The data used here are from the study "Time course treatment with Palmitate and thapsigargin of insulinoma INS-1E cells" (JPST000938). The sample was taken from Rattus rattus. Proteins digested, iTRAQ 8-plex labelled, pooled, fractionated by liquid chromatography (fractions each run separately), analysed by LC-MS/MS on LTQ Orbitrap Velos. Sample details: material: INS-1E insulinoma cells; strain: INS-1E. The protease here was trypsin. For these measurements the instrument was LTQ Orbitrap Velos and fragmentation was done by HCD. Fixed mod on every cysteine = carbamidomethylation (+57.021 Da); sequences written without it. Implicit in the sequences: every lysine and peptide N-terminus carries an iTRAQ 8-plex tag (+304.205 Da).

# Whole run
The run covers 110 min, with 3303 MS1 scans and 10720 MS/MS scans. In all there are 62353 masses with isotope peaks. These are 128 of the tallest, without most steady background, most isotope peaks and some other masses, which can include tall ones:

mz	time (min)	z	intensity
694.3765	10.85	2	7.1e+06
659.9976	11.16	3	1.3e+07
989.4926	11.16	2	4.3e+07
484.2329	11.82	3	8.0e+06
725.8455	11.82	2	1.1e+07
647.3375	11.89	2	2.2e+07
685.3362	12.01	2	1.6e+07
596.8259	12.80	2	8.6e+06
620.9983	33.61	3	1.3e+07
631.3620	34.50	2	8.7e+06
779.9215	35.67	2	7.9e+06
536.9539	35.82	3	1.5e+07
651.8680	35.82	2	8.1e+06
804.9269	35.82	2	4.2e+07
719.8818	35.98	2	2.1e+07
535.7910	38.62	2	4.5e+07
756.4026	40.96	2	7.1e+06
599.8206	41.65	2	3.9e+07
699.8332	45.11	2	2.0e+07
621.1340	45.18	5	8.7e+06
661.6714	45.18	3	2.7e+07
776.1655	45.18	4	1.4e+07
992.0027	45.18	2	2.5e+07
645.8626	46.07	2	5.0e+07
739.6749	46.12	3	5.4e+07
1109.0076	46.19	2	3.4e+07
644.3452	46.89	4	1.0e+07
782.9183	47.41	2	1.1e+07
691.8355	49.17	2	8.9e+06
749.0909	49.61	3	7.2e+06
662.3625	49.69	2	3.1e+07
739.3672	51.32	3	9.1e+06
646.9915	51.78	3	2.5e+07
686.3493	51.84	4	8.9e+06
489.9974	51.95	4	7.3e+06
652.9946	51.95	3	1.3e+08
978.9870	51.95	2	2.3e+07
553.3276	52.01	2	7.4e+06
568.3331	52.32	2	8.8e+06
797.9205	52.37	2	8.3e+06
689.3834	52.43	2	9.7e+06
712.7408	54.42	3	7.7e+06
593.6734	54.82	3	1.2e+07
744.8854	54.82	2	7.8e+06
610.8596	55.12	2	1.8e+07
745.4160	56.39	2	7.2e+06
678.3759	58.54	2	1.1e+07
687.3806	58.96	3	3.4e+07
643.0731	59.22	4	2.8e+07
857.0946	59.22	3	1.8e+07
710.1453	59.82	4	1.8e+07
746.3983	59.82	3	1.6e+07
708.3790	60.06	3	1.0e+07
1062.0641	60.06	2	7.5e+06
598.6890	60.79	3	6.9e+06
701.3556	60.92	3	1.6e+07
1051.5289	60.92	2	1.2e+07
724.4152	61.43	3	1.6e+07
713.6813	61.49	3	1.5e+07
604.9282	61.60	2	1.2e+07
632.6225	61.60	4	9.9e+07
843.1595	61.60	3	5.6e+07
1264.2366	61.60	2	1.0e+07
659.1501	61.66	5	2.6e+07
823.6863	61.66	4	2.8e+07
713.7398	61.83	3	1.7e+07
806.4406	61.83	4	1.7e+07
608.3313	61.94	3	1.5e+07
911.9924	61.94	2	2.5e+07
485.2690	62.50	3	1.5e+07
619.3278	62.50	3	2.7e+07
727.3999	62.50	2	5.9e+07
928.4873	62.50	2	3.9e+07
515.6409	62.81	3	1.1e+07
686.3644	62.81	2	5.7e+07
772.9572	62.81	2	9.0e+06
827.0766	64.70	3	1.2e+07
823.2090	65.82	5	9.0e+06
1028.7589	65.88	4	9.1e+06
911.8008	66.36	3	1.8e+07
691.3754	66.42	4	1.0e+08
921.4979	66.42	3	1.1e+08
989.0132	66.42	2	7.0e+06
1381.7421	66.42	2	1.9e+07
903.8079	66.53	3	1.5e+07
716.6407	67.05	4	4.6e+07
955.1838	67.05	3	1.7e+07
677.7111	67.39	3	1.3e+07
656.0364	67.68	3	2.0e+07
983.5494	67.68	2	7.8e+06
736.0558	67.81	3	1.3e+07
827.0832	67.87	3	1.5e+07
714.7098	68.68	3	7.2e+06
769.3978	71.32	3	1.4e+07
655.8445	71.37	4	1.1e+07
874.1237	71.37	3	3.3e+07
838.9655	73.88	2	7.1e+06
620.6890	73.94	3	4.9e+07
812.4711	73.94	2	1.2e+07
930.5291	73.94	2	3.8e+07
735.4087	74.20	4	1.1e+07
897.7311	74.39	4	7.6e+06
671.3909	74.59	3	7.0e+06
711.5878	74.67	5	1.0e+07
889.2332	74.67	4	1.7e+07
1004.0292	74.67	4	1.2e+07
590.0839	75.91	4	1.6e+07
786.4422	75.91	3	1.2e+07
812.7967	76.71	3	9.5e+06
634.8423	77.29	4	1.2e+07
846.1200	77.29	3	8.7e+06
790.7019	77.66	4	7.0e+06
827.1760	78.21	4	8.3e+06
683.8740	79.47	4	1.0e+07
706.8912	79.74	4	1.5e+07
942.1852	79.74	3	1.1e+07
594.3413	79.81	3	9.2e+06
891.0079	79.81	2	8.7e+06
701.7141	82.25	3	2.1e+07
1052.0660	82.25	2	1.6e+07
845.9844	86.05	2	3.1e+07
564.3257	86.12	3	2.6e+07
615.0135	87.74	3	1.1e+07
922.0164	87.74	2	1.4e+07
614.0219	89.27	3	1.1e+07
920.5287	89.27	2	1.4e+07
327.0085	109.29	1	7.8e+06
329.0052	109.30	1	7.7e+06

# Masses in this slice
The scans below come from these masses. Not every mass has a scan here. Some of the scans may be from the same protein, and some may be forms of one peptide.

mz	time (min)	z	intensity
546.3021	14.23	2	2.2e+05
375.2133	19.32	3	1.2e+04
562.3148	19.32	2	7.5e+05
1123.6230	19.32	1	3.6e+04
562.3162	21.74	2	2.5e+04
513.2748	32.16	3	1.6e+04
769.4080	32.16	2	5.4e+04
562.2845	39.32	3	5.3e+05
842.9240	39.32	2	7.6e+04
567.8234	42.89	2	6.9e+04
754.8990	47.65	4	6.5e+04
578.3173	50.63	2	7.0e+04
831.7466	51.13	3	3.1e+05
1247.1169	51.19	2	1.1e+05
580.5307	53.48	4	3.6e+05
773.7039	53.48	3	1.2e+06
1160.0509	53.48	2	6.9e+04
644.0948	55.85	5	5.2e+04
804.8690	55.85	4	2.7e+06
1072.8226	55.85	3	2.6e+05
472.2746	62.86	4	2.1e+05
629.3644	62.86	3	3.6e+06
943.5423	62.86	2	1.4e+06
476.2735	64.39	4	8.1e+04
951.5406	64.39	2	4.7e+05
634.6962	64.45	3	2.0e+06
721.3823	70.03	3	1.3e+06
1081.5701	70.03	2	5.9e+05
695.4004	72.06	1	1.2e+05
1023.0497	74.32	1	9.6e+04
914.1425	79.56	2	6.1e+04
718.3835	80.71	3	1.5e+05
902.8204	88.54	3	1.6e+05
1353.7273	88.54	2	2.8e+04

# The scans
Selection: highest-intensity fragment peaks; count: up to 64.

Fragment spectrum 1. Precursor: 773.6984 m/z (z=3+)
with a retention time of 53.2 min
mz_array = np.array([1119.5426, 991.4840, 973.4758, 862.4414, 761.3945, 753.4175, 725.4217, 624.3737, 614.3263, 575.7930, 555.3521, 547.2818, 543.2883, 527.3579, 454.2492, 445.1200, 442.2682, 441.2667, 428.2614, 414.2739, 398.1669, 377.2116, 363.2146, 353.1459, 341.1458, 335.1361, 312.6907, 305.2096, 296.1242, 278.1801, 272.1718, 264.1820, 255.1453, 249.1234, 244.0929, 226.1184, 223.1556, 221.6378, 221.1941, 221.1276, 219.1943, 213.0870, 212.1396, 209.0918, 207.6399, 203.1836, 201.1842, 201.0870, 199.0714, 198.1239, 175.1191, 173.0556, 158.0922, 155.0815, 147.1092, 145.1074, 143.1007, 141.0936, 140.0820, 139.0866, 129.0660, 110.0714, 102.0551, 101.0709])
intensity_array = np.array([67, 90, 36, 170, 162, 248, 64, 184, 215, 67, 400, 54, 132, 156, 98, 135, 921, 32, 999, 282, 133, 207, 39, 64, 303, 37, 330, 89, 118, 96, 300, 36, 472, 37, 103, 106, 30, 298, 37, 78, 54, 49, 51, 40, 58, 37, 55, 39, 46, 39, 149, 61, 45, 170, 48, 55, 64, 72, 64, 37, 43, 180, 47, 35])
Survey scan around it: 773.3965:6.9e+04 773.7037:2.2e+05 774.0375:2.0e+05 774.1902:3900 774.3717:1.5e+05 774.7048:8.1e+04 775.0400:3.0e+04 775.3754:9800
Peptide call: HLCEPGADGSETFADGVPR (strong, 90%)
Source protein: Chromodomain helicase DNA binding protein 3 (Chd3, A0A8I6GIY0, Rattus norvegicus)
Labelled peaks:
- 428.26: y4
- 442.27: b1
- 255.15: y2-NH3
- 555.35: b2
- 341.15: internal-PGAD
- 272.17: y2
- 221.64: b1++
- 414.27: a1
- 614.33: y6
- 110.07: immonium H
- 155.08: internal-PG
- 862.44: y8
- 761.39: y7
- 527.36: a2
- 175.12: y1
- 398.17: internal-PGADG
- 543.29: y5
- 226.12: internal-PGA
- 244.09: internal-GAD
- 278.18: b2++
- 991.48: y9
- 305.21: whole tag
- 221.13: internal-TF-CO
- 173.06: internal-DG
- 102.06: immonium E
- 158.09: y1-NH3
- 129.07: internal-GA
- 249.12: internal-TF
- 973.48: y9-H2O
- 101.07: internal-GA-CO

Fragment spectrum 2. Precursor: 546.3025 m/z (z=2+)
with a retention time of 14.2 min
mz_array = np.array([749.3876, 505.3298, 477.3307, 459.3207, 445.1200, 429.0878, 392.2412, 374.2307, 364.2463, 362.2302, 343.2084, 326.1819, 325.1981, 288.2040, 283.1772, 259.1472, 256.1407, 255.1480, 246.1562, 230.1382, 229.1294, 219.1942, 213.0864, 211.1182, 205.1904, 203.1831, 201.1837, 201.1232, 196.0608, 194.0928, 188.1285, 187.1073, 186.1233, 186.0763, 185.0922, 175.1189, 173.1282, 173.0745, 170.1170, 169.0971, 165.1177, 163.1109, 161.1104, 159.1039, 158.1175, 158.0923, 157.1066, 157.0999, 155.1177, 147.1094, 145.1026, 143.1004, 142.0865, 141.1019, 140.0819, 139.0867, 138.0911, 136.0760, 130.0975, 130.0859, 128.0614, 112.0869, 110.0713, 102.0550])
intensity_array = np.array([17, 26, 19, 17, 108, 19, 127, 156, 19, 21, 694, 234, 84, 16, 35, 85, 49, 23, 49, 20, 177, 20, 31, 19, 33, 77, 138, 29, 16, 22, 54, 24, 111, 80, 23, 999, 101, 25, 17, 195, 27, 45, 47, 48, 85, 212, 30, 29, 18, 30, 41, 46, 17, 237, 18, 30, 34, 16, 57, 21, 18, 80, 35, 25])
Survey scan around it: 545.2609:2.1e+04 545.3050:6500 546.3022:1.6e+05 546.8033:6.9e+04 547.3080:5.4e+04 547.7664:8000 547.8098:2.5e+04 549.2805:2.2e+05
Peptide call: SIEDPAR (moderate, 75%) or something else (very weak, 25%)
Source protein: Echinoderm microtubule-associated protein-like 2 (Eml2, Q6P6T4, Rattus norvegicus), if the peptide is right
Labelled peaks:
- 175.12: y1
- 343.21: y3
- 141.10: internal-PA-CO
- 326.18: y3-NH3
- 158.09: y1-NH3
- 169.10: internal-PA
- 229.13: y2-NH3
- 392.24: b1
- 325.20: y3-H2O
- 112.09: immonium R-NH3
- 246.16: y2
- 213.09: internal-DP
- 157.11: y1-H2O
- 505.33: b2
- 102.06: immonium E
- 185.09: internal-DP-CO
- 364.25: a1
- 477.33: a2
- 749.39: b4

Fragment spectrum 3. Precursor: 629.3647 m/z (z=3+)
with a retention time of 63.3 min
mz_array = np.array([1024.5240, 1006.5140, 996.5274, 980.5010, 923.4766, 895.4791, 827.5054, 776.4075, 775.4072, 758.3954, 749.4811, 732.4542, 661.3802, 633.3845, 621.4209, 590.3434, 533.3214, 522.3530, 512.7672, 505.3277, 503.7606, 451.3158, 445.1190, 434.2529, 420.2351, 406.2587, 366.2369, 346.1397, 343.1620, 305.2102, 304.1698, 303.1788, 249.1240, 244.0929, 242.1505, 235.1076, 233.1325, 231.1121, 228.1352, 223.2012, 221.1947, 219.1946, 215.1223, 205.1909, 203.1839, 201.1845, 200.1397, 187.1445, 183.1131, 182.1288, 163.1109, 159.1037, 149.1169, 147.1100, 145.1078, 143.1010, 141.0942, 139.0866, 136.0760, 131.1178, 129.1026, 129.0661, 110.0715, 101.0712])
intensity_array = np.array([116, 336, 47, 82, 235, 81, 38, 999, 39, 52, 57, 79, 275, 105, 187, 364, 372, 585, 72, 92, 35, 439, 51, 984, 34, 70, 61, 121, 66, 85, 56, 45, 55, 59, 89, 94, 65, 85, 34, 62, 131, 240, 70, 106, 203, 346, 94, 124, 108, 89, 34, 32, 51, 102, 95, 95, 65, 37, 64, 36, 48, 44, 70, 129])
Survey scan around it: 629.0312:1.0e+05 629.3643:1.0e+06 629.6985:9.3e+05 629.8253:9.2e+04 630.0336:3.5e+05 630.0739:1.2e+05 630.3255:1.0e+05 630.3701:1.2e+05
Peptide call: EVGADFTIQVAK (very strong, 99%)
Source protein: Sorbitol dehydrogenase (Sord, P27867, Rattus norvegicus)
Labelled peaks:
- 776.41: b5
- 434.25: b1
- 522.35: y2
- 451.32: y1
- 533.32: b2
- 590.34: b3
- 1006.51: b7-H2O
- 661.38: b4
- 923.48: b6
- 621.42: y3
- 101.07: immonium Q
- 1024.52: b7
- 633.38: a4
- 200.14: internal-QV-CO
- 505.33: a2
- 242.15: internal-IQ
- 231.11: internal-FT-H2O
- 305.21: whole tag
- 895.48: a6
- 732.45: y4-NH3
- 406.26: a1
- 343.16: internal-VGAD
- 244.09: internal-GAD
- 749.48: y4
- 249.12: internal-FT
- 758.40: b5-H2O
- 996.53: a7
- 129.07: internal-GA
- 228.14: internal-QV

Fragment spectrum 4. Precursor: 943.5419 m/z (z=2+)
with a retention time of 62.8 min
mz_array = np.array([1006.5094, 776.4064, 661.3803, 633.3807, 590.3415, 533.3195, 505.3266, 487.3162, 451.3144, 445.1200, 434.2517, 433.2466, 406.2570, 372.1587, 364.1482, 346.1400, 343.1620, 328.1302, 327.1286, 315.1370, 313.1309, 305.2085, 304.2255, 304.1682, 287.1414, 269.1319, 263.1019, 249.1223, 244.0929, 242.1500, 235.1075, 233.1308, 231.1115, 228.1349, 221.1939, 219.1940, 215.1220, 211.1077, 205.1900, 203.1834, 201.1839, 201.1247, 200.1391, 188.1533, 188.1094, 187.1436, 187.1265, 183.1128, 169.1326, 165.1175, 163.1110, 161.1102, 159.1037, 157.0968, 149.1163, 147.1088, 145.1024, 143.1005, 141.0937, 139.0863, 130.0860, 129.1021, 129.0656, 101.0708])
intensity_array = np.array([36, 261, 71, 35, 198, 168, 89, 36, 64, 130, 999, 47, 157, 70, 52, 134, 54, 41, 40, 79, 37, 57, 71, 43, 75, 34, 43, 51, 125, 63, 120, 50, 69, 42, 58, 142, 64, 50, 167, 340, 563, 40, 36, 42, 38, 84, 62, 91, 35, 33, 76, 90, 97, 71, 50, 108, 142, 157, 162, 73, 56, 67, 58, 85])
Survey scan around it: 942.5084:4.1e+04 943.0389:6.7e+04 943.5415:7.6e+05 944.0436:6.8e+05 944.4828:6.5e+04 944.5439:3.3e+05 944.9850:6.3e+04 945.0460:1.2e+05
Same neutral mass as scan 3, in a different charge state. Recurring here: scan 3's b1, b2, b3, b4, b5 and y1.
Peptide call: EVGADFTIQVAK (very strong, 99%)
Source protein: Sorbitol dehydrogenase (Sord, P27867, Rattus norvegicus)
Labelled peaks:
- 434.25: b1
- 776.41: b5
- 590.34: b3
- 533.32: b2
- 406.26: a1
- 346.14: internal-DFT-H2O
- 244.09: internal-GAD
- 505.33: a2
- 101.07: immonium Q
- 661.38: b4
- 451.31: y1
- 305.21: whole tag
- 343.16: internal-VGAD
- 364.15: internal-DFT
- 228.13: internal-VGA
- 1006.51: b7-H2O
- 633.38: a4

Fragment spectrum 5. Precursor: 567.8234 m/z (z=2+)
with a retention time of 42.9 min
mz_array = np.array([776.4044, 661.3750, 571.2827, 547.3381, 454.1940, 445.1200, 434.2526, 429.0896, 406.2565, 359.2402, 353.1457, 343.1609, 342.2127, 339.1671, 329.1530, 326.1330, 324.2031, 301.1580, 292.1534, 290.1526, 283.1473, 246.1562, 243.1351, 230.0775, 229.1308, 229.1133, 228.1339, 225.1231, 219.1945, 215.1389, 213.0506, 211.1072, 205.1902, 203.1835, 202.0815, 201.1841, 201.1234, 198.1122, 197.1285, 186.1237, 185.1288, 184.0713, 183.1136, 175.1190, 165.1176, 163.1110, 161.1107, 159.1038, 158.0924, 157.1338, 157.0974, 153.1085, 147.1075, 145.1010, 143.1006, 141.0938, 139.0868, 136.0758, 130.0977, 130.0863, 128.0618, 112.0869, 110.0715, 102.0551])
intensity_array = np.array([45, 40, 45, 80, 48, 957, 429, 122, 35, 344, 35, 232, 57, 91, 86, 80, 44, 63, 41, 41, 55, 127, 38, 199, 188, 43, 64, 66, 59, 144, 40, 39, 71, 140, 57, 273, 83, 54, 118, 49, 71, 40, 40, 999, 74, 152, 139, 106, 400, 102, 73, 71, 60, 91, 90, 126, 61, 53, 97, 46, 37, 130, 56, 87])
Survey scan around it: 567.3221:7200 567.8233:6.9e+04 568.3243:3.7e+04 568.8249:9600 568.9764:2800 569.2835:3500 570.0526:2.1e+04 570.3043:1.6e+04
Peptide call: ELNDLAR (very strong, 99%)
Source protein: Ubiquitin-conjugating enzyme E2 D2 (Ube2d2, P62839, Rattus norvegicus)
Labelled peaks:
- 175.12: y1
- 434.25: b1
- 158.09: y1-NH3
- 359.24: y3
- 343.16: internal-LND
- 229.13: y2-NH3
- 112.09: immonium R-NH3
- 246.16: y2
- 102.06: immonium E
- 547.34: b2
- 342.21: y3-NH3
- 776.40: b4
- 571.28: y5-NH3
- 661.38: b3
- 406.26: a1

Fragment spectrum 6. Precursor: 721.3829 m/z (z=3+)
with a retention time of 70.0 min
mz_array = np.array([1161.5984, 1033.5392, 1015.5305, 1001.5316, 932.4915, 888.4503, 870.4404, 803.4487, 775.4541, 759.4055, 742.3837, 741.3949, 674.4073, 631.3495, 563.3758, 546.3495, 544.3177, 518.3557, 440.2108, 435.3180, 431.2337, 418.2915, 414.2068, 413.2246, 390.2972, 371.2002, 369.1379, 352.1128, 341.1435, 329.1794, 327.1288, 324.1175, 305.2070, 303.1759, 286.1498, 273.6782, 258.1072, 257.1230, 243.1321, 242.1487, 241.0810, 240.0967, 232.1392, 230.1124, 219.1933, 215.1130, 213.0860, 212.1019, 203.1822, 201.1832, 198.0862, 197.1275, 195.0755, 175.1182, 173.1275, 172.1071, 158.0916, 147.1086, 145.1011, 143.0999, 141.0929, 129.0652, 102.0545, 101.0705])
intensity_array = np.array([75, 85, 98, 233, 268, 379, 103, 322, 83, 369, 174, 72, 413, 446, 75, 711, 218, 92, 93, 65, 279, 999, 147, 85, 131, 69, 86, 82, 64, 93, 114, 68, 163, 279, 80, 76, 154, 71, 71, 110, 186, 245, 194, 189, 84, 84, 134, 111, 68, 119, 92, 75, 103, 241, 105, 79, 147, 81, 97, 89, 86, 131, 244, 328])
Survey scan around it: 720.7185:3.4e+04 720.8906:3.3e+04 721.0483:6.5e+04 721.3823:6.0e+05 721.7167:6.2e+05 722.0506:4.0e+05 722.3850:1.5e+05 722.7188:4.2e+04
Peptide call: LQQEETQLEQSIQAGR (very strong, 99%)
Source protein: Epidermal growth factor receptor substrate 15-like 1 (Eps15l1, A0A8I6A726, Rattus norvegicus)
Labelled peaks:
- 418.29: b1
- 546.35: b2
- 631.35: y6
- 674.41: b3
- 888.45: y8
- 759.41: y7
- 101.07: immonium Q
- 803.45: b4
- 431.23: y4
- 303.18: y3
- 932.49: b5
- 240.10: internal-QE-H2O
- 102.05: immonium E
- 175.12: y1
- 1001.53: y9
- 544.32: y5
- 232.14: y2
- 230.11: internal-TQ
- 742.38: y7-NH3
- 305.21: whole tag
- 258.11: internal-QE
- 414.21: y4-NH3
- 158.09: y1-NH3
- 390.30: a1
- 129.07: internal-AG
- 212.10: internal-TQ-H2O
- 242.15: internal-QL
- 870.44: y8-H2O
- 1015.53: b6-H2O
- 329.18: internal-QSI
- 518.36: a2
- 413.22: y4-H2O
- 1033.54: b6
- 215.11: y2-NH3
- 775.45: a4
- 286.15: y3-NH3
- 1161.60: b7
- 741.39: y7-H2O
- 257.12: internal-QQ
- 243.13: internal-LE
- 371.20: y7-H2O++

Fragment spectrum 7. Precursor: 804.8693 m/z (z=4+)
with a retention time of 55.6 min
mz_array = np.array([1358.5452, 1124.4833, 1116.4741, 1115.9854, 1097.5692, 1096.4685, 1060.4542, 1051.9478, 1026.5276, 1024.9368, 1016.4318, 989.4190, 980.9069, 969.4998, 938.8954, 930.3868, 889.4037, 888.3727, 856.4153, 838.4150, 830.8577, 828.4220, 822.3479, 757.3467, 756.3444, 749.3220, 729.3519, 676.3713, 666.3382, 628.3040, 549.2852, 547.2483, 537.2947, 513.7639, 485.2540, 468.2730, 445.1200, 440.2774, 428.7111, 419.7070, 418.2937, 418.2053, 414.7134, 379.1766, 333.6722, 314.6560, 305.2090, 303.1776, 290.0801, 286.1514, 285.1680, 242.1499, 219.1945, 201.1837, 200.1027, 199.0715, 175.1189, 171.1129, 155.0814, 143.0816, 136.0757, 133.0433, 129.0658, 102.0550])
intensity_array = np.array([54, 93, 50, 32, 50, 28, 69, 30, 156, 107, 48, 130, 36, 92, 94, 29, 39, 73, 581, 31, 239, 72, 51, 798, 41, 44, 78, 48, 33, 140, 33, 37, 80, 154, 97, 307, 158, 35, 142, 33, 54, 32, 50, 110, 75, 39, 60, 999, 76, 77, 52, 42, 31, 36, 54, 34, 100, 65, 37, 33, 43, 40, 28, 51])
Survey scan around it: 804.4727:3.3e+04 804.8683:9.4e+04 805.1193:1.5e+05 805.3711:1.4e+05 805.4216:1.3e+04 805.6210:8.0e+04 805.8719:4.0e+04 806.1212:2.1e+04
Peptide call: YCEVLGAAATTDYNNNHEGREEDQR (very strong, 99%)
Source protein: Large proline-rich protein BAG6 (Bag6, Q6MG49, Rattus norvegicus)
Labelled peaks:
- 303.18: y2
- 757.35: b3
- 856.42: b4
- 468.27: b1
- 830.86: y13++
- 1026.53: b6
- 628.30: b2
- 989.42: y16++
- 1024.94: y17++
- 175.12: y1
- 938.90: y15++
- 1124.48: y20++
- 969.50: b5
- 729.35: a3
- 286.15: y2-NH3
- 290.08: internal-CE
- 888.37: y14++
- 828.42: a4
- 1060.45: y18++
- 171.11: internal-LG
- 305.21: whole tag
- 200.10: internal-GAA
- 285.17: y2-H2O
- 822.35: y13-NH3++
- 102.06: immonium E
- 1097.57: b7
- 1116.47: y20-NH3++ 13C
- 1016.43: y17-NH3++
- 749.32: y12++
- 136.08: immonium Y
- 242.15: internal-LGA
- 133.04: immonium C(cam)
- 889.40: y7
- 547.25: y4
- 980.91: y16-NH3++
- 440.28: a1
- 143.08: internal-AA
- 418.21: y3
- 1115.99: y20-NH3++
- 838.42: b4-H2O
- 1051.95: y18-NH3++
- 930.39: y15-NH3++
- 129.07: internal-GA

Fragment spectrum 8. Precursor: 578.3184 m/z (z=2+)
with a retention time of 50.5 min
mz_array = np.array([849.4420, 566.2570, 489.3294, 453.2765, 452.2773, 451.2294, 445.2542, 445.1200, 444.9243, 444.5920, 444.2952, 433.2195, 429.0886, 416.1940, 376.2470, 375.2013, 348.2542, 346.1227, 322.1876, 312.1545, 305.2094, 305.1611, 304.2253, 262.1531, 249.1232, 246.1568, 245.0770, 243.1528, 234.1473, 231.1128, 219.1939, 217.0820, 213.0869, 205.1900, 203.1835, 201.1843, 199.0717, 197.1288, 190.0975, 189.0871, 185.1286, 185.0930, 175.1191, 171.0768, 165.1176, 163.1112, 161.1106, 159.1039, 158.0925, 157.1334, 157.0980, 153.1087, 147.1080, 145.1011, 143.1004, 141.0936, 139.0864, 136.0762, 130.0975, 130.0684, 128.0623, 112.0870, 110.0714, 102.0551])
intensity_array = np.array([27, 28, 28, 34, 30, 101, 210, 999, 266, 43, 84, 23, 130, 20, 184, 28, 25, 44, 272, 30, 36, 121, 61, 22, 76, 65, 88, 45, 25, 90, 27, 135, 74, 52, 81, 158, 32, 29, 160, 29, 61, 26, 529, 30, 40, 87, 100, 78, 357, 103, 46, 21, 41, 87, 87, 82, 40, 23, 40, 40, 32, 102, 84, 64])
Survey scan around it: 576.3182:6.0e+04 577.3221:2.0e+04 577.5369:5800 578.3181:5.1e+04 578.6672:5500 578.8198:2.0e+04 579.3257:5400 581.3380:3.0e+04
Peptide call: ALTDEFR (very strong, 99%)
Source protein: Acyl-CoA (8-3)-desaturase (Fads1, Q920R3, Rattus norvegicus)
Labelled peaks:
- 175.12: y1
- 158.09: y1-NH3
- 322.19: y2
- 376.25: b1
- 305.16: y2-NH3
- 112.09: immonium R-NH3
- 451.23: y3
- 102.06: immonium E
- 346.12: internal-TDE
- 305.21: whole tag
- 489.33: b2
- 566.26: y4
- 348.25: a1
- 433.22: y3-H2O

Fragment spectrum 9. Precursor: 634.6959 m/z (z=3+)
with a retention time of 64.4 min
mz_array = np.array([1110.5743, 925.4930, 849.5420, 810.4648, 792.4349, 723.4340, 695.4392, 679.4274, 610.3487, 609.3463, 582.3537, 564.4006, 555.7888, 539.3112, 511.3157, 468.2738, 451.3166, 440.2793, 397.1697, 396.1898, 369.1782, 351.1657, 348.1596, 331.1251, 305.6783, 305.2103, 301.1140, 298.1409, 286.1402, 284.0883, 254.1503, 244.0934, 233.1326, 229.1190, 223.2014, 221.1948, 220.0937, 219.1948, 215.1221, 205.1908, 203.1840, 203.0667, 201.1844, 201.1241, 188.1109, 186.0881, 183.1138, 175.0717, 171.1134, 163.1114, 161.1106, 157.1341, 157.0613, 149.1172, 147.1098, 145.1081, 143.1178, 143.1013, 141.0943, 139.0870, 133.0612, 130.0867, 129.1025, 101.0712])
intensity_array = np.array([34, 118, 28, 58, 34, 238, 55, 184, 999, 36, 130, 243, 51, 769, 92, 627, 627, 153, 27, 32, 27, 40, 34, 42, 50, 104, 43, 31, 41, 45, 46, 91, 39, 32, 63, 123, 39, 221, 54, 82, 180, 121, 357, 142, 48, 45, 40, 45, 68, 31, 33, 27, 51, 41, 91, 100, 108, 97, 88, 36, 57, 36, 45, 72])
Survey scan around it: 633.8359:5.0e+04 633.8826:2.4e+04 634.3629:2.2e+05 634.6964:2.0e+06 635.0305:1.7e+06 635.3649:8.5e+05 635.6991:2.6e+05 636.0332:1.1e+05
Peptide call: YAALSDQGLDIK (very strong, 99%)
Source protein: Palladin, cytoskeletal associated protein (Palld, A0A8I6ADX4, Rattus norvegicus)
Labelled peaks:
- 610.35: b3
- 539.31: b2
- 451.32: y1
- 468.27: b1
- 564.40: y2
- 723.43: b4
- 679.43: y3
- 440.28: a1
- 201.12: internal-LS
- 582.35: a3
- 203.07: internal-SD
- 925.49: b6
- 143.12: internal-GL-CO
- 305.21: whole tag
- 511.32: a2
- 244.09: internal-DQ
- 101.07: immonium Q
- 171.11: internal-GL
- 810.46: b5
- 695.44: a4
- 186.09: internal-QG
- 175.07: internal-SD-CO
- 301.11: internal-DQG
- 331.13: internal-SDQ
- 286.14: internal-GLD
- 183.11: internal-LS-H2O
- 1110.57: b8
- 229.12: internal-LD

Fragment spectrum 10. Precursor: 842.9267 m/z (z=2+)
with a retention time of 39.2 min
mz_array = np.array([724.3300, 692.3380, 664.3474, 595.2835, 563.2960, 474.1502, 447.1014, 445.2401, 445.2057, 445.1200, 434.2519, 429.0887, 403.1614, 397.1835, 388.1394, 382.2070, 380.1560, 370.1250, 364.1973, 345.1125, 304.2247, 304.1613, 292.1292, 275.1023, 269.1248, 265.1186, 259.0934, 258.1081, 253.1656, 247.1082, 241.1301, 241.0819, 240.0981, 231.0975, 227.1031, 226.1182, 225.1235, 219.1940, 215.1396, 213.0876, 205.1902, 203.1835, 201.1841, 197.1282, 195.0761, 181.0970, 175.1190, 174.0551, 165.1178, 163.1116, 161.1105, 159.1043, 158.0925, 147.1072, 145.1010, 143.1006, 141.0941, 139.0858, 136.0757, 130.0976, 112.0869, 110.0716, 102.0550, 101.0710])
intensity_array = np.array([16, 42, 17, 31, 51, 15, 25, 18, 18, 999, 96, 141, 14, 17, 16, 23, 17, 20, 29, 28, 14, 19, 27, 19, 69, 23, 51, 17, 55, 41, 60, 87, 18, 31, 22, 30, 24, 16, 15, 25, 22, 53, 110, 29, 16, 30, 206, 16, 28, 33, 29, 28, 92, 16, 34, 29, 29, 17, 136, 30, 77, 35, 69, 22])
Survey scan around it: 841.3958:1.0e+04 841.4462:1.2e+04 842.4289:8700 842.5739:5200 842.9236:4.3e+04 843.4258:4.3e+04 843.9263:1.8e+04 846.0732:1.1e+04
Peptide call: EEELREYQER (very strong, 99%)
Source protein: Eukaryotic translation initiation factor 3 subunit A (Eif3a, Q1JU68, Rattus norvegicus)
Labelled peaks:
- 175.12: y1
- 136.08: immonium Y
- 434.25: b1
- 158.09: y1-NH3
- 112.09: immonium R-NH3
- 102.06: immonium E
- 563.30: b2
- 692.34: b3
- 595.28: y4
- 101.07: immonium Q
- 304.16: y2
- 664.35: a3
- 724.33: y5

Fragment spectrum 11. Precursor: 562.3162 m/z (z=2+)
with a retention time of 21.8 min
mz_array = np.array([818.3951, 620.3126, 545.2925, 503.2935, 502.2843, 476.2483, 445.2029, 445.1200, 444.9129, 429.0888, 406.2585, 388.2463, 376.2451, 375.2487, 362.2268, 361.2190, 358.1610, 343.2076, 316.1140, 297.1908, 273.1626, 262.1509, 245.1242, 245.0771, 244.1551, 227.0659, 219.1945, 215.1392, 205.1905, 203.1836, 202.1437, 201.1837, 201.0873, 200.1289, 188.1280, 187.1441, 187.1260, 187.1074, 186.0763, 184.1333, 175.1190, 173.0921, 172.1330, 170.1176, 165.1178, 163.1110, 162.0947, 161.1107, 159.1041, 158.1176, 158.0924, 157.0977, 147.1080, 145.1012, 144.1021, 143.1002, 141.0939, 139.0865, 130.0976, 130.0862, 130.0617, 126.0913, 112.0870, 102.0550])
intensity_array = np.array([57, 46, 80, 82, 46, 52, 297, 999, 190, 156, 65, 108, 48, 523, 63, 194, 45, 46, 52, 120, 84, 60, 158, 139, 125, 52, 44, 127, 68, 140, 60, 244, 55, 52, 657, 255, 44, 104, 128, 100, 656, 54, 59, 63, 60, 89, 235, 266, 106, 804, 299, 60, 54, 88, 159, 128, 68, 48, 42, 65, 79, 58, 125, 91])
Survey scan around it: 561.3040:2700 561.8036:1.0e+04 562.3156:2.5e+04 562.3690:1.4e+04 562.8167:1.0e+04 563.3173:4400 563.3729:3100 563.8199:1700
Peptide call: TIEDVSR (very strong, 99%)
Source protein: E3 ubiquitin-protein ligase UHRF (Uhrf2, A0ABK0LZ93, Rattus norvegicus)
Labelled peaks:
- 175.12: y1
- 158.09: y1-NH3
- 361.22: y3
- 245.12: y2-NH3
- 112.09: immonium R-NH3
- 102.06: immonium E
- 406.26: b1
- 362.23: y3 13C
- 262.15: y2
- 476.25: y4
- 343.21: y3-H2O

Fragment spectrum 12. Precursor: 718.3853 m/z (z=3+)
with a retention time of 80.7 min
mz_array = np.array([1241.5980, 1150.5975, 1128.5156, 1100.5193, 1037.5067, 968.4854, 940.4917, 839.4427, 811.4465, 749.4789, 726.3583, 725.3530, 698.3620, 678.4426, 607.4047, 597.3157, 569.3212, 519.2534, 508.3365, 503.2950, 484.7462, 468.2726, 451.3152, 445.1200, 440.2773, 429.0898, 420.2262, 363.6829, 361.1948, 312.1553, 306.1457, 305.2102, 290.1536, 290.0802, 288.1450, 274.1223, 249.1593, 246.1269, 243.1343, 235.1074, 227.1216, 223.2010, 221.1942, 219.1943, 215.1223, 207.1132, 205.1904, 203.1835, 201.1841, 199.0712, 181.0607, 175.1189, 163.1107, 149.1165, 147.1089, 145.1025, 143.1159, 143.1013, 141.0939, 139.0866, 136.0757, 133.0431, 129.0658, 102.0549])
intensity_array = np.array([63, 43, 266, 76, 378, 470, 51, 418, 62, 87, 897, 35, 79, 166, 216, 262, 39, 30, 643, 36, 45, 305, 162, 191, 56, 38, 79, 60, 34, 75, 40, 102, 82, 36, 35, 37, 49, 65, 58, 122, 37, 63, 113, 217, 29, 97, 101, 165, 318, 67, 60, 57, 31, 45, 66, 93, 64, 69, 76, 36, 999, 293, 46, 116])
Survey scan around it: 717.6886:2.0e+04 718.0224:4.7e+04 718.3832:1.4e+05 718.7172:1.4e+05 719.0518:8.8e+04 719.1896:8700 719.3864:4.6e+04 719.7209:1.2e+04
Peptide call: YEELECLYAAVGK (very strong, 99%)
Source protein: Transformation/transcription domain-associated protein (Trrap, A0ABK0M266, Rattus norvegicus)
Labelled peaks:
- 136.08: immonium Y
- 726.36: b3
- 508.34: y2
- 968.49: b5
- 839.44: b4
- 468.27: b1
- 133.04: immonium C(cam)
- 1128.52: b6
- 597.32: b2
- 607.40: y3
- 678.44: y4
- 451.32: y1
- 235.11: internal-YA
- 102.05: immonium E
- 305.21: whole tag
- 207.11: internal-YA-CO
- 749.48: y5
- 698.36: a3
- 1100.52: a6
- 246.13: internal-CL-CO
- 1241.60: b7
- 811.45: a4
- 243.13: internal-EL
- 440.28: a1
- 940.49: a5
- 306.15: internal-YAA
- 569.32: a2
- 274.12: internal-CL
- 290.08: internal-EC

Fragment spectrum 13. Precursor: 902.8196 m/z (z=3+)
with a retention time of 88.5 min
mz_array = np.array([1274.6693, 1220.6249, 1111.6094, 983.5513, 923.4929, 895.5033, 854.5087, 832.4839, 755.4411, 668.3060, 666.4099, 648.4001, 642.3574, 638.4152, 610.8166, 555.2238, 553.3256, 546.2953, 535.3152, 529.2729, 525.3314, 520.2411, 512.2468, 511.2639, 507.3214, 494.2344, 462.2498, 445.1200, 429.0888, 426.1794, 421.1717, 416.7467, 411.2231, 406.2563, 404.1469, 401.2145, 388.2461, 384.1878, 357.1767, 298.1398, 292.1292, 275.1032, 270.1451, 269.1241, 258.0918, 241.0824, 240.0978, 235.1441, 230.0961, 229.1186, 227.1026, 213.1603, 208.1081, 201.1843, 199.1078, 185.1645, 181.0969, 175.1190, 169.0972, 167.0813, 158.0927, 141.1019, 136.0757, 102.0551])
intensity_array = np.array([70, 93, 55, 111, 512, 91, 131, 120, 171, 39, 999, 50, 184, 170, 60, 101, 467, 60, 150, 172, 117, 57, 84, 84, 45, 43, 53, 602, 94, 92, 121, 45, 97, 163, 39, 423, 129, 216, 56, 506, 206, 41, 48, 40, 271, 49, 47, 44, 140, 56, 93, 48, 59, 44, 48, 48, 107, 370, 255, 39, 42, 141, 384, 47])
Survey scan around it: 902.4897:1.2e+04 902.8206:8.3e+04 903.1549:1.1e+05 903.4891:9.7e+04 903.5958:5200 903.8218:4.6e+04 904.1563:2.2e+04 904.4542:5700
Peptide call: TFLPCPAELVYQEVILQPER (very strong, 99%)
Source protein: StAR-related lipid transfer protein 3 (Stard3, A0A9K3Y7H2, Rattus norvegicus)
Labelled peaks:
- 666.41: b3
- 923.49: b5
- 298.14: internal-PAE
- 553.33: b2
- 401.21: y3
- 136.08: immonium Y
- 175.12: y1
- 258.09: internal-PC
- 169.10: internal-PA
- 384.19: y3-NH3
- 292.13: internal-YQ
- 642.36: y5
- 529.27: y4
- 755.44: y6
- 638.42: a3
- 406.26: b1
- 535.32: b2-H2O
- 141.10: internal-PA-CO
- 230.10: internal-PC-CO
- 854.51: y7
- 421.17: internal-YQE
- 525.33: a2
- 983.55: y8
- 555.22: internal-PCPAE
- 411.22: internal-PAEL
- 227.10: internal-PE
- 1220.62: b8
- 426.18: internal-PCPA
- 895.50: a5
- 511.26: y4-H2O
- 512.25: y4-NH3
- 1274.67: y10
- 520.24: internal-VYQE
- 357.18: internal-QEV
- 229.12: internal-EV
- 1111.61: y9
- 648.40: b3-H2O
- 199.11: internal-PE-CO
- 185.16: internal-LV-CO
- 213.16: internal-LV
- 102.06: immonium E
- 158.09: y1-NH3
- 668.31: internal-PCPAEL

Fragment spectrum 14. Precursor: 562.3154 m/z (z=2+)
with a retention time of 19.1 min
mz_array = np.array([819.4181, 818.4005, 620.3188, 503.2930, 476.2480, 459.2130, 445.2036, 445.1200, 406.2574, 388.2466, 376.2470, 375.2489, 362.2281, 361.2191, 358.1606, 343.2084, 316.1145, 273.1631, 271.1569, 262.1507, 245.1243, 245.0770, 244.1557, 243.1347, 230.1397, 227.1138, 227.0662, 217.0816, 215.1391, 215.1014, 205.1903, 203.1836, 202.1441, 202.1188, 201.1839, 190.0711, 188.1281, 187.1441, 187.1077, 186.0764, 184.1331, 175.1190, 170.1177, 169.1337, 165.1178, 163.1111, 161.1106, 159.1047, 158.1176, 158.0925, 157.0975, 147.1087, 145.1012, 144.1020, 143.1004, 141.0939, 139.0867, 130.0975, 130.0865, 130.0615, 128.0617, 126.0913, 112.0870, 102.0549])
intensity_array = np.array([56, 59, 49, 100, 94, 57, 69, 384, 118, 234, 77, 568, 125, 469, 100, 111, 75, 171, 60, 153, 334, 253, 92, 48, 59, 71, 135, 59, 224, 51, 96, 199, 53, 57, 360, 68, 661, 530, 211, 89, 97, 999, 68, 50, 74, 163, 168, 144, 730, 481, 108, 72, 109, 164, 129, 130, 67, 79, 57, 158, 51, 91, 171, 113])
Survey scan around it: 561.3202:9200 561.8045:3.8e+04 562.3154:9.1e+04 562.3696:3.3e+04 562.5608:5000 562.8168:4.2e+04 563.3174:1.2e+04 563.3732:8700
Same precursor as scan 11, but 3 min earlier. Recurring here: scan 11's b1, y1, y2, y3 and y4.
Peptide call: TIEDVSR (very strong, 99%)
Source protein: E3 ubiquitin-protein ligase UHRF (Uhrf2, A0ABK0LZ93, Rattus norvegicus)
Labelled peaks:
- 175.12: y1
- 158.09: y1-NH3
- 361.22: y3
- 245.12: y2-NH3
- 112.09: immonium R-NH3
- 262.15: y2
- 362.23: y3 13C
- 406.26: b1
- 102.05: immonium E
- 343.21: y3-H2O
- 358.16: internal-IED
- 476.25: y4

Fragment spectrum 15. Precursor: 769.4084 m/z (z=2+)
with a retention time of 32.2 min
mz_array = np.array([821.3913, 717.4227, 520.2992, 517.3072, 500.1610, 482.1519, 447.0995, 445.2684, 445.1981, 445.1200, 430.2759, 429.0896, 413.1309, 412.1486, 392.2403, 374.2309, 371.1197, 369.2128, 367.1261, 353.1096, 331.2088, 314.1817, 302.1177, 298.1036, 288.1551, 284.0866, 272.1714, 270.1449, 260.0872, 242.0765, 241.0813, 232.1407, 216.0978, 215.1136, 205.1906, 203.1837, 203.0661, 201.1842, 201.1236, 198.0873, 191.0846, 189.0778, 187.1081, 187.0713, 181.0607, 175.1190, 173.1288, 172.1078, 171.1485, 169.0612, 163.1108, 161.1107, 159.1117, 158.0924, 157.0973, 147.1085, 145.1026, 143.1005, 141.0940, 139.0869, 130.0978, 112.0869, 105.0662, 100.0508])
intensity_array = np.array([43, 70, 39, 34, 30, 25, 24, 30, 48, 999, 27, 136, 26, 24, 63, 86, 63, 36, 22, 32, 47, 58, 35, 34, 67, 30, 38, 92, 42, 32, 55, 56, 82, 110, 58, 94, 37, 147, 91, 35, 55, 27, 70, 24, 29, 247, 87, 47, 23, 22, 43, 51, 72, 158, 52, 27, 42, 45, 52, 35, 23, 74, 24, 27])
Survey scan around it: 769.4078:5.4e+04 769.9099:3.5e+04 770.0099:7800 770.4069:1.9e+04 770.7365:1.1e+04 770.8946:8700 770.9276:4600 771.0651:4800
Peptide call: SQEGDSISVVGR (very strong, 99%)
Source protein: Carboxypeptidase D (Cpd, Q9JHW1, Rattus norvegicus)
Labelled peaks:
- 175.12: y1
- 158.09: y1-NH3
- 215.11: y2-NH3
- 270.14: internal-SIS-H2O
- 112.09: immonium R-NH3
- 717.42: y7
- 288.16: internal-SIS
- 392.24: b1
- 314.18: y3-NH3
- 232.14: y2
- 331.21: y3
- 821.39: b5
- 260.09: internal-GDS
- 520.30: b2
- 517.31: y5
- 242.08: internal-GDS-H2O
- 430.28: y4

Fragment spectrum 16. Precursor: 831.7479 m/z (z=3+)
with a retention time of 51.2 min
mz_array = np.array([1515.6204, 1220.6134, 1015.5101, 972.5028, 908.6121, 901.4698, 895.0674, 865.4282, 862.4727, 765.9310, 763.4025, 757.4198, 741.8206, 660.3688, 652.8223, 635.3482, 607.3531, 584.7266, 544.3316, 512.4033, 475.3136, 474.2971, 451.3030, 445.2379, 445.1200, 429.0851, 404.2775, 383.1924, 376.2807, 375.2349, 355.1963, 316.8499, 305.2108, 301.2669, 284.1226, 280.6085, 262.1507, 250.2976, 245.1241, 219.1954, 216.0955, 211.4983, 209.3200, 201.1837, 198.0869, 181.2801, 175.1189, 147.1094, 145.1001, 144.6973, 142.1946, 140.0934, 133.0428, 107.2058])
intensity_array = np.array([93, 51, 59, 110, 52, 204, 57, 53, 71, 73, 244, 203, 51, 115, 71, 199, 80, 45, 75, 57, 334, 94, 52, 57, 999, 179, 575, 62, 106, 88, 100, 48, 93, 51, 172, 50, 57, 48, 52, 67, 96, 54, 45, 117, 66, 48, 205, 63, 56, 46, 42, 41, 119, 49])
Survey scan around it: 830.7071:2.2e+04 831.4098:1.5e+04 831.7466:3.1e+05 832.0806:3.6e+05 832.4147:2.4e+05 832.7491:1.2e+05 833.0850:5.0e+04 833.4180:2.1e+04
Peptide call: VACQVNDNTNTAGSPGEVLSR (very strong, 99%)
Source protein: Transformation/transcription domain-associated protein (Trrap, A0ABK0M266, Rattus norvegicus)
Labelled peaks:
- 404.28: b1
- 475.31: b2
- 763.40: b4
- 175.12: y1
- 901.47: y9
- 757.42: y7
- 635.35: b3
- 284.12: internal-PGE
- 133.04: immonium C(cam)
- 660.37: y6
- 972.50: y10
- 376.28: a1
- 216.10: internal-NT
- 474.30: y4
- 305.21: whole tag
- 375.23: y3
- 607.35: a3
- 862.47: b5
- 198.09: internal-NT-H2O
- 383.19: internal-PGEV
- 262.15: y2
- 245.12: y2-NH3

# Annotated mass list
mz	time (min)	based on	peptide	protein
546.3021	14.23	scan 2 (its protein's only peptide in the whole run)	SIEDPAR (uncertain)	Eml2, if the peptide is right (rests on one peptide)
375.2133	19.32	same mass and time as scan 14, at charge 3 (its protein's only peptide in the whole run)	TIEDVSR	Uhrf2 (rests on one peptide)
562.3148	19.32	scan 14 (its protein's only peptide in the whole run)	TIEDVSR	Uhrf2 (rests on one peptide)
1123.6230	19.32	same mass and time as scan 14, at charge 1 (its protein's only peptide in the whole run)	TIEDVSR	Uhrf2 (rests on one peptide)
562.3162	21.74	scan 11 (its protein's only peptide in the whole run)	TIEDVSR	Uhrf2 (rests on one peptide)
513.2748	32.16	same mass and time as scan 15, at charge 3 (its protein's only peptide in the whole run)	SQEGDSISVVGR	Cpd (rests on one peptide)
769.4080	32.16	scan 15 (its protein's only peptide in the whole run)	SQEGDSISVVGR	Cpd (rests on one peptide)
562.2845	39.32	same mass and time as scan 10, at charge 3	EEELREYQER	Eif3a
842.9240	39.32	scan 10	EEELREYQER	Eif3a
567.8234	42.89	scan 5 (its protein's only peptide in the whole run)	ELNDLAR	Ube2d2 (rests on one peptide)
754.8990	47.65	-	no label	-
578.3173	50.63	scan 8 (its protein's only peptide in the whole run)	ALTDEFR	Fads1 (rests on one peptide)
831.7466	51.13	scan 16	VACQVNDNTNTAGSPGEVLSR	Trrap
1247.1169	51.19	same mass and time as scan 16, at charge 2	VACQVNDNTNTAGSPGEVLSR	Trrap
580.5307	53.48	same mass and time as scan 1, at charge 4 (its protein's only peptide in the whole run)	HLCEPGADGSETFADGVPR	Chd3 (rests on one peptide)
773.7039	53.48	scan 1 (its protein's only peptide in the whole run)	HLCEPGADGSETFADGVPR	Chd3 (rests on one peptide)
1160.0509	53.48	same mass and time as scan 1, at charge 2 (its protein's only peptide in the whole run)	HLCEPGADGSETFADGVPR	Chd3 (rests on one peptide)
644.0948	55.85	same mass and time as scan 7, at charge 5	YCEVLGAAATTDYNNNHEGREEDQR	Bag6
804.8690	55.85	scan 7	YCEVLGAAATTDYNNNHEGREEDQR	Bag6
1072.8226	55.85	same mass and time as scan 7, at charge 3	YCEVLGAAATTDYNNNHEGREEDQR	Bag6
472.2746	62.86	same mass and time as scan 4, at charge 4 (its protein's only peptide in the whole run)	EVGADFTIQVAK	Sord (rests on one peptide)
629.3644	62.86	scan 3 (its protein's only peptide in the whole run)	EVGADFTIQVAK	Sord (rests on one peptide)
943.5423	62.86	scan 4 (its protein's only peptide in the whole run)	EVGADFTIQVAK	Sord (rests on one peptide)
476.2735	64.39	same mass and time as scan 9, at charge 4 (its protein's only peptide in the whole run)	YAALSDQGLDIK	Palld (rests on one peptide)
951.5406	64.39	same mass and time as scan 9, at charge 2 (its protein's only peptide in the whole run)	YAALSDQGLDIK	Palld (rests on one peptide)
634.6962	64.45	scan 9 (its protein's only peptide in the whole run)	YAALSDQGLDIK	Palld (rests on one peptide)
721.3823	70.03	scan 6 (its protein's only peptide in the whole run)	LQQEETQLEQSIQAGR	Eps15l1 (rests on one peptide)
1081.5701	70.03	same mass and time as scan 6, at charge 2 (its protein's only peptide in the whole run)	LQQEETQLEQSIQAGR	Eps15l1 (rests on one peptide)
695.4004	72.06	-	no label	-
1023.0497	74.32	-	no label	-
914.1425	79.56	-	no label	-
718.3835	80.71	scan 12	YEELECLYAAVGK	Trrap
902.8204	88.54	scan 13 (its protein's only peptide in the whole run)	TFLPCPAELVYQEVILQPER	Stard3 (rests on one peptide)
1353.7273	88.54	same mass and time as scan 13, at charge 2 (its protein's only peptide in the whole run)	TFLPCPAELVYQEVILQPER	Stard3 (rests on one peptide)

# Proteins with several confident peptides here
- Scans 12 and 16: 2 peptides of Transformation/transcription domain-associated protein (Trrap, A0ABK0M266, Rattus norvegicus). These scans cover residues 2110-2130 and 2242-2254 of its 3899 residues.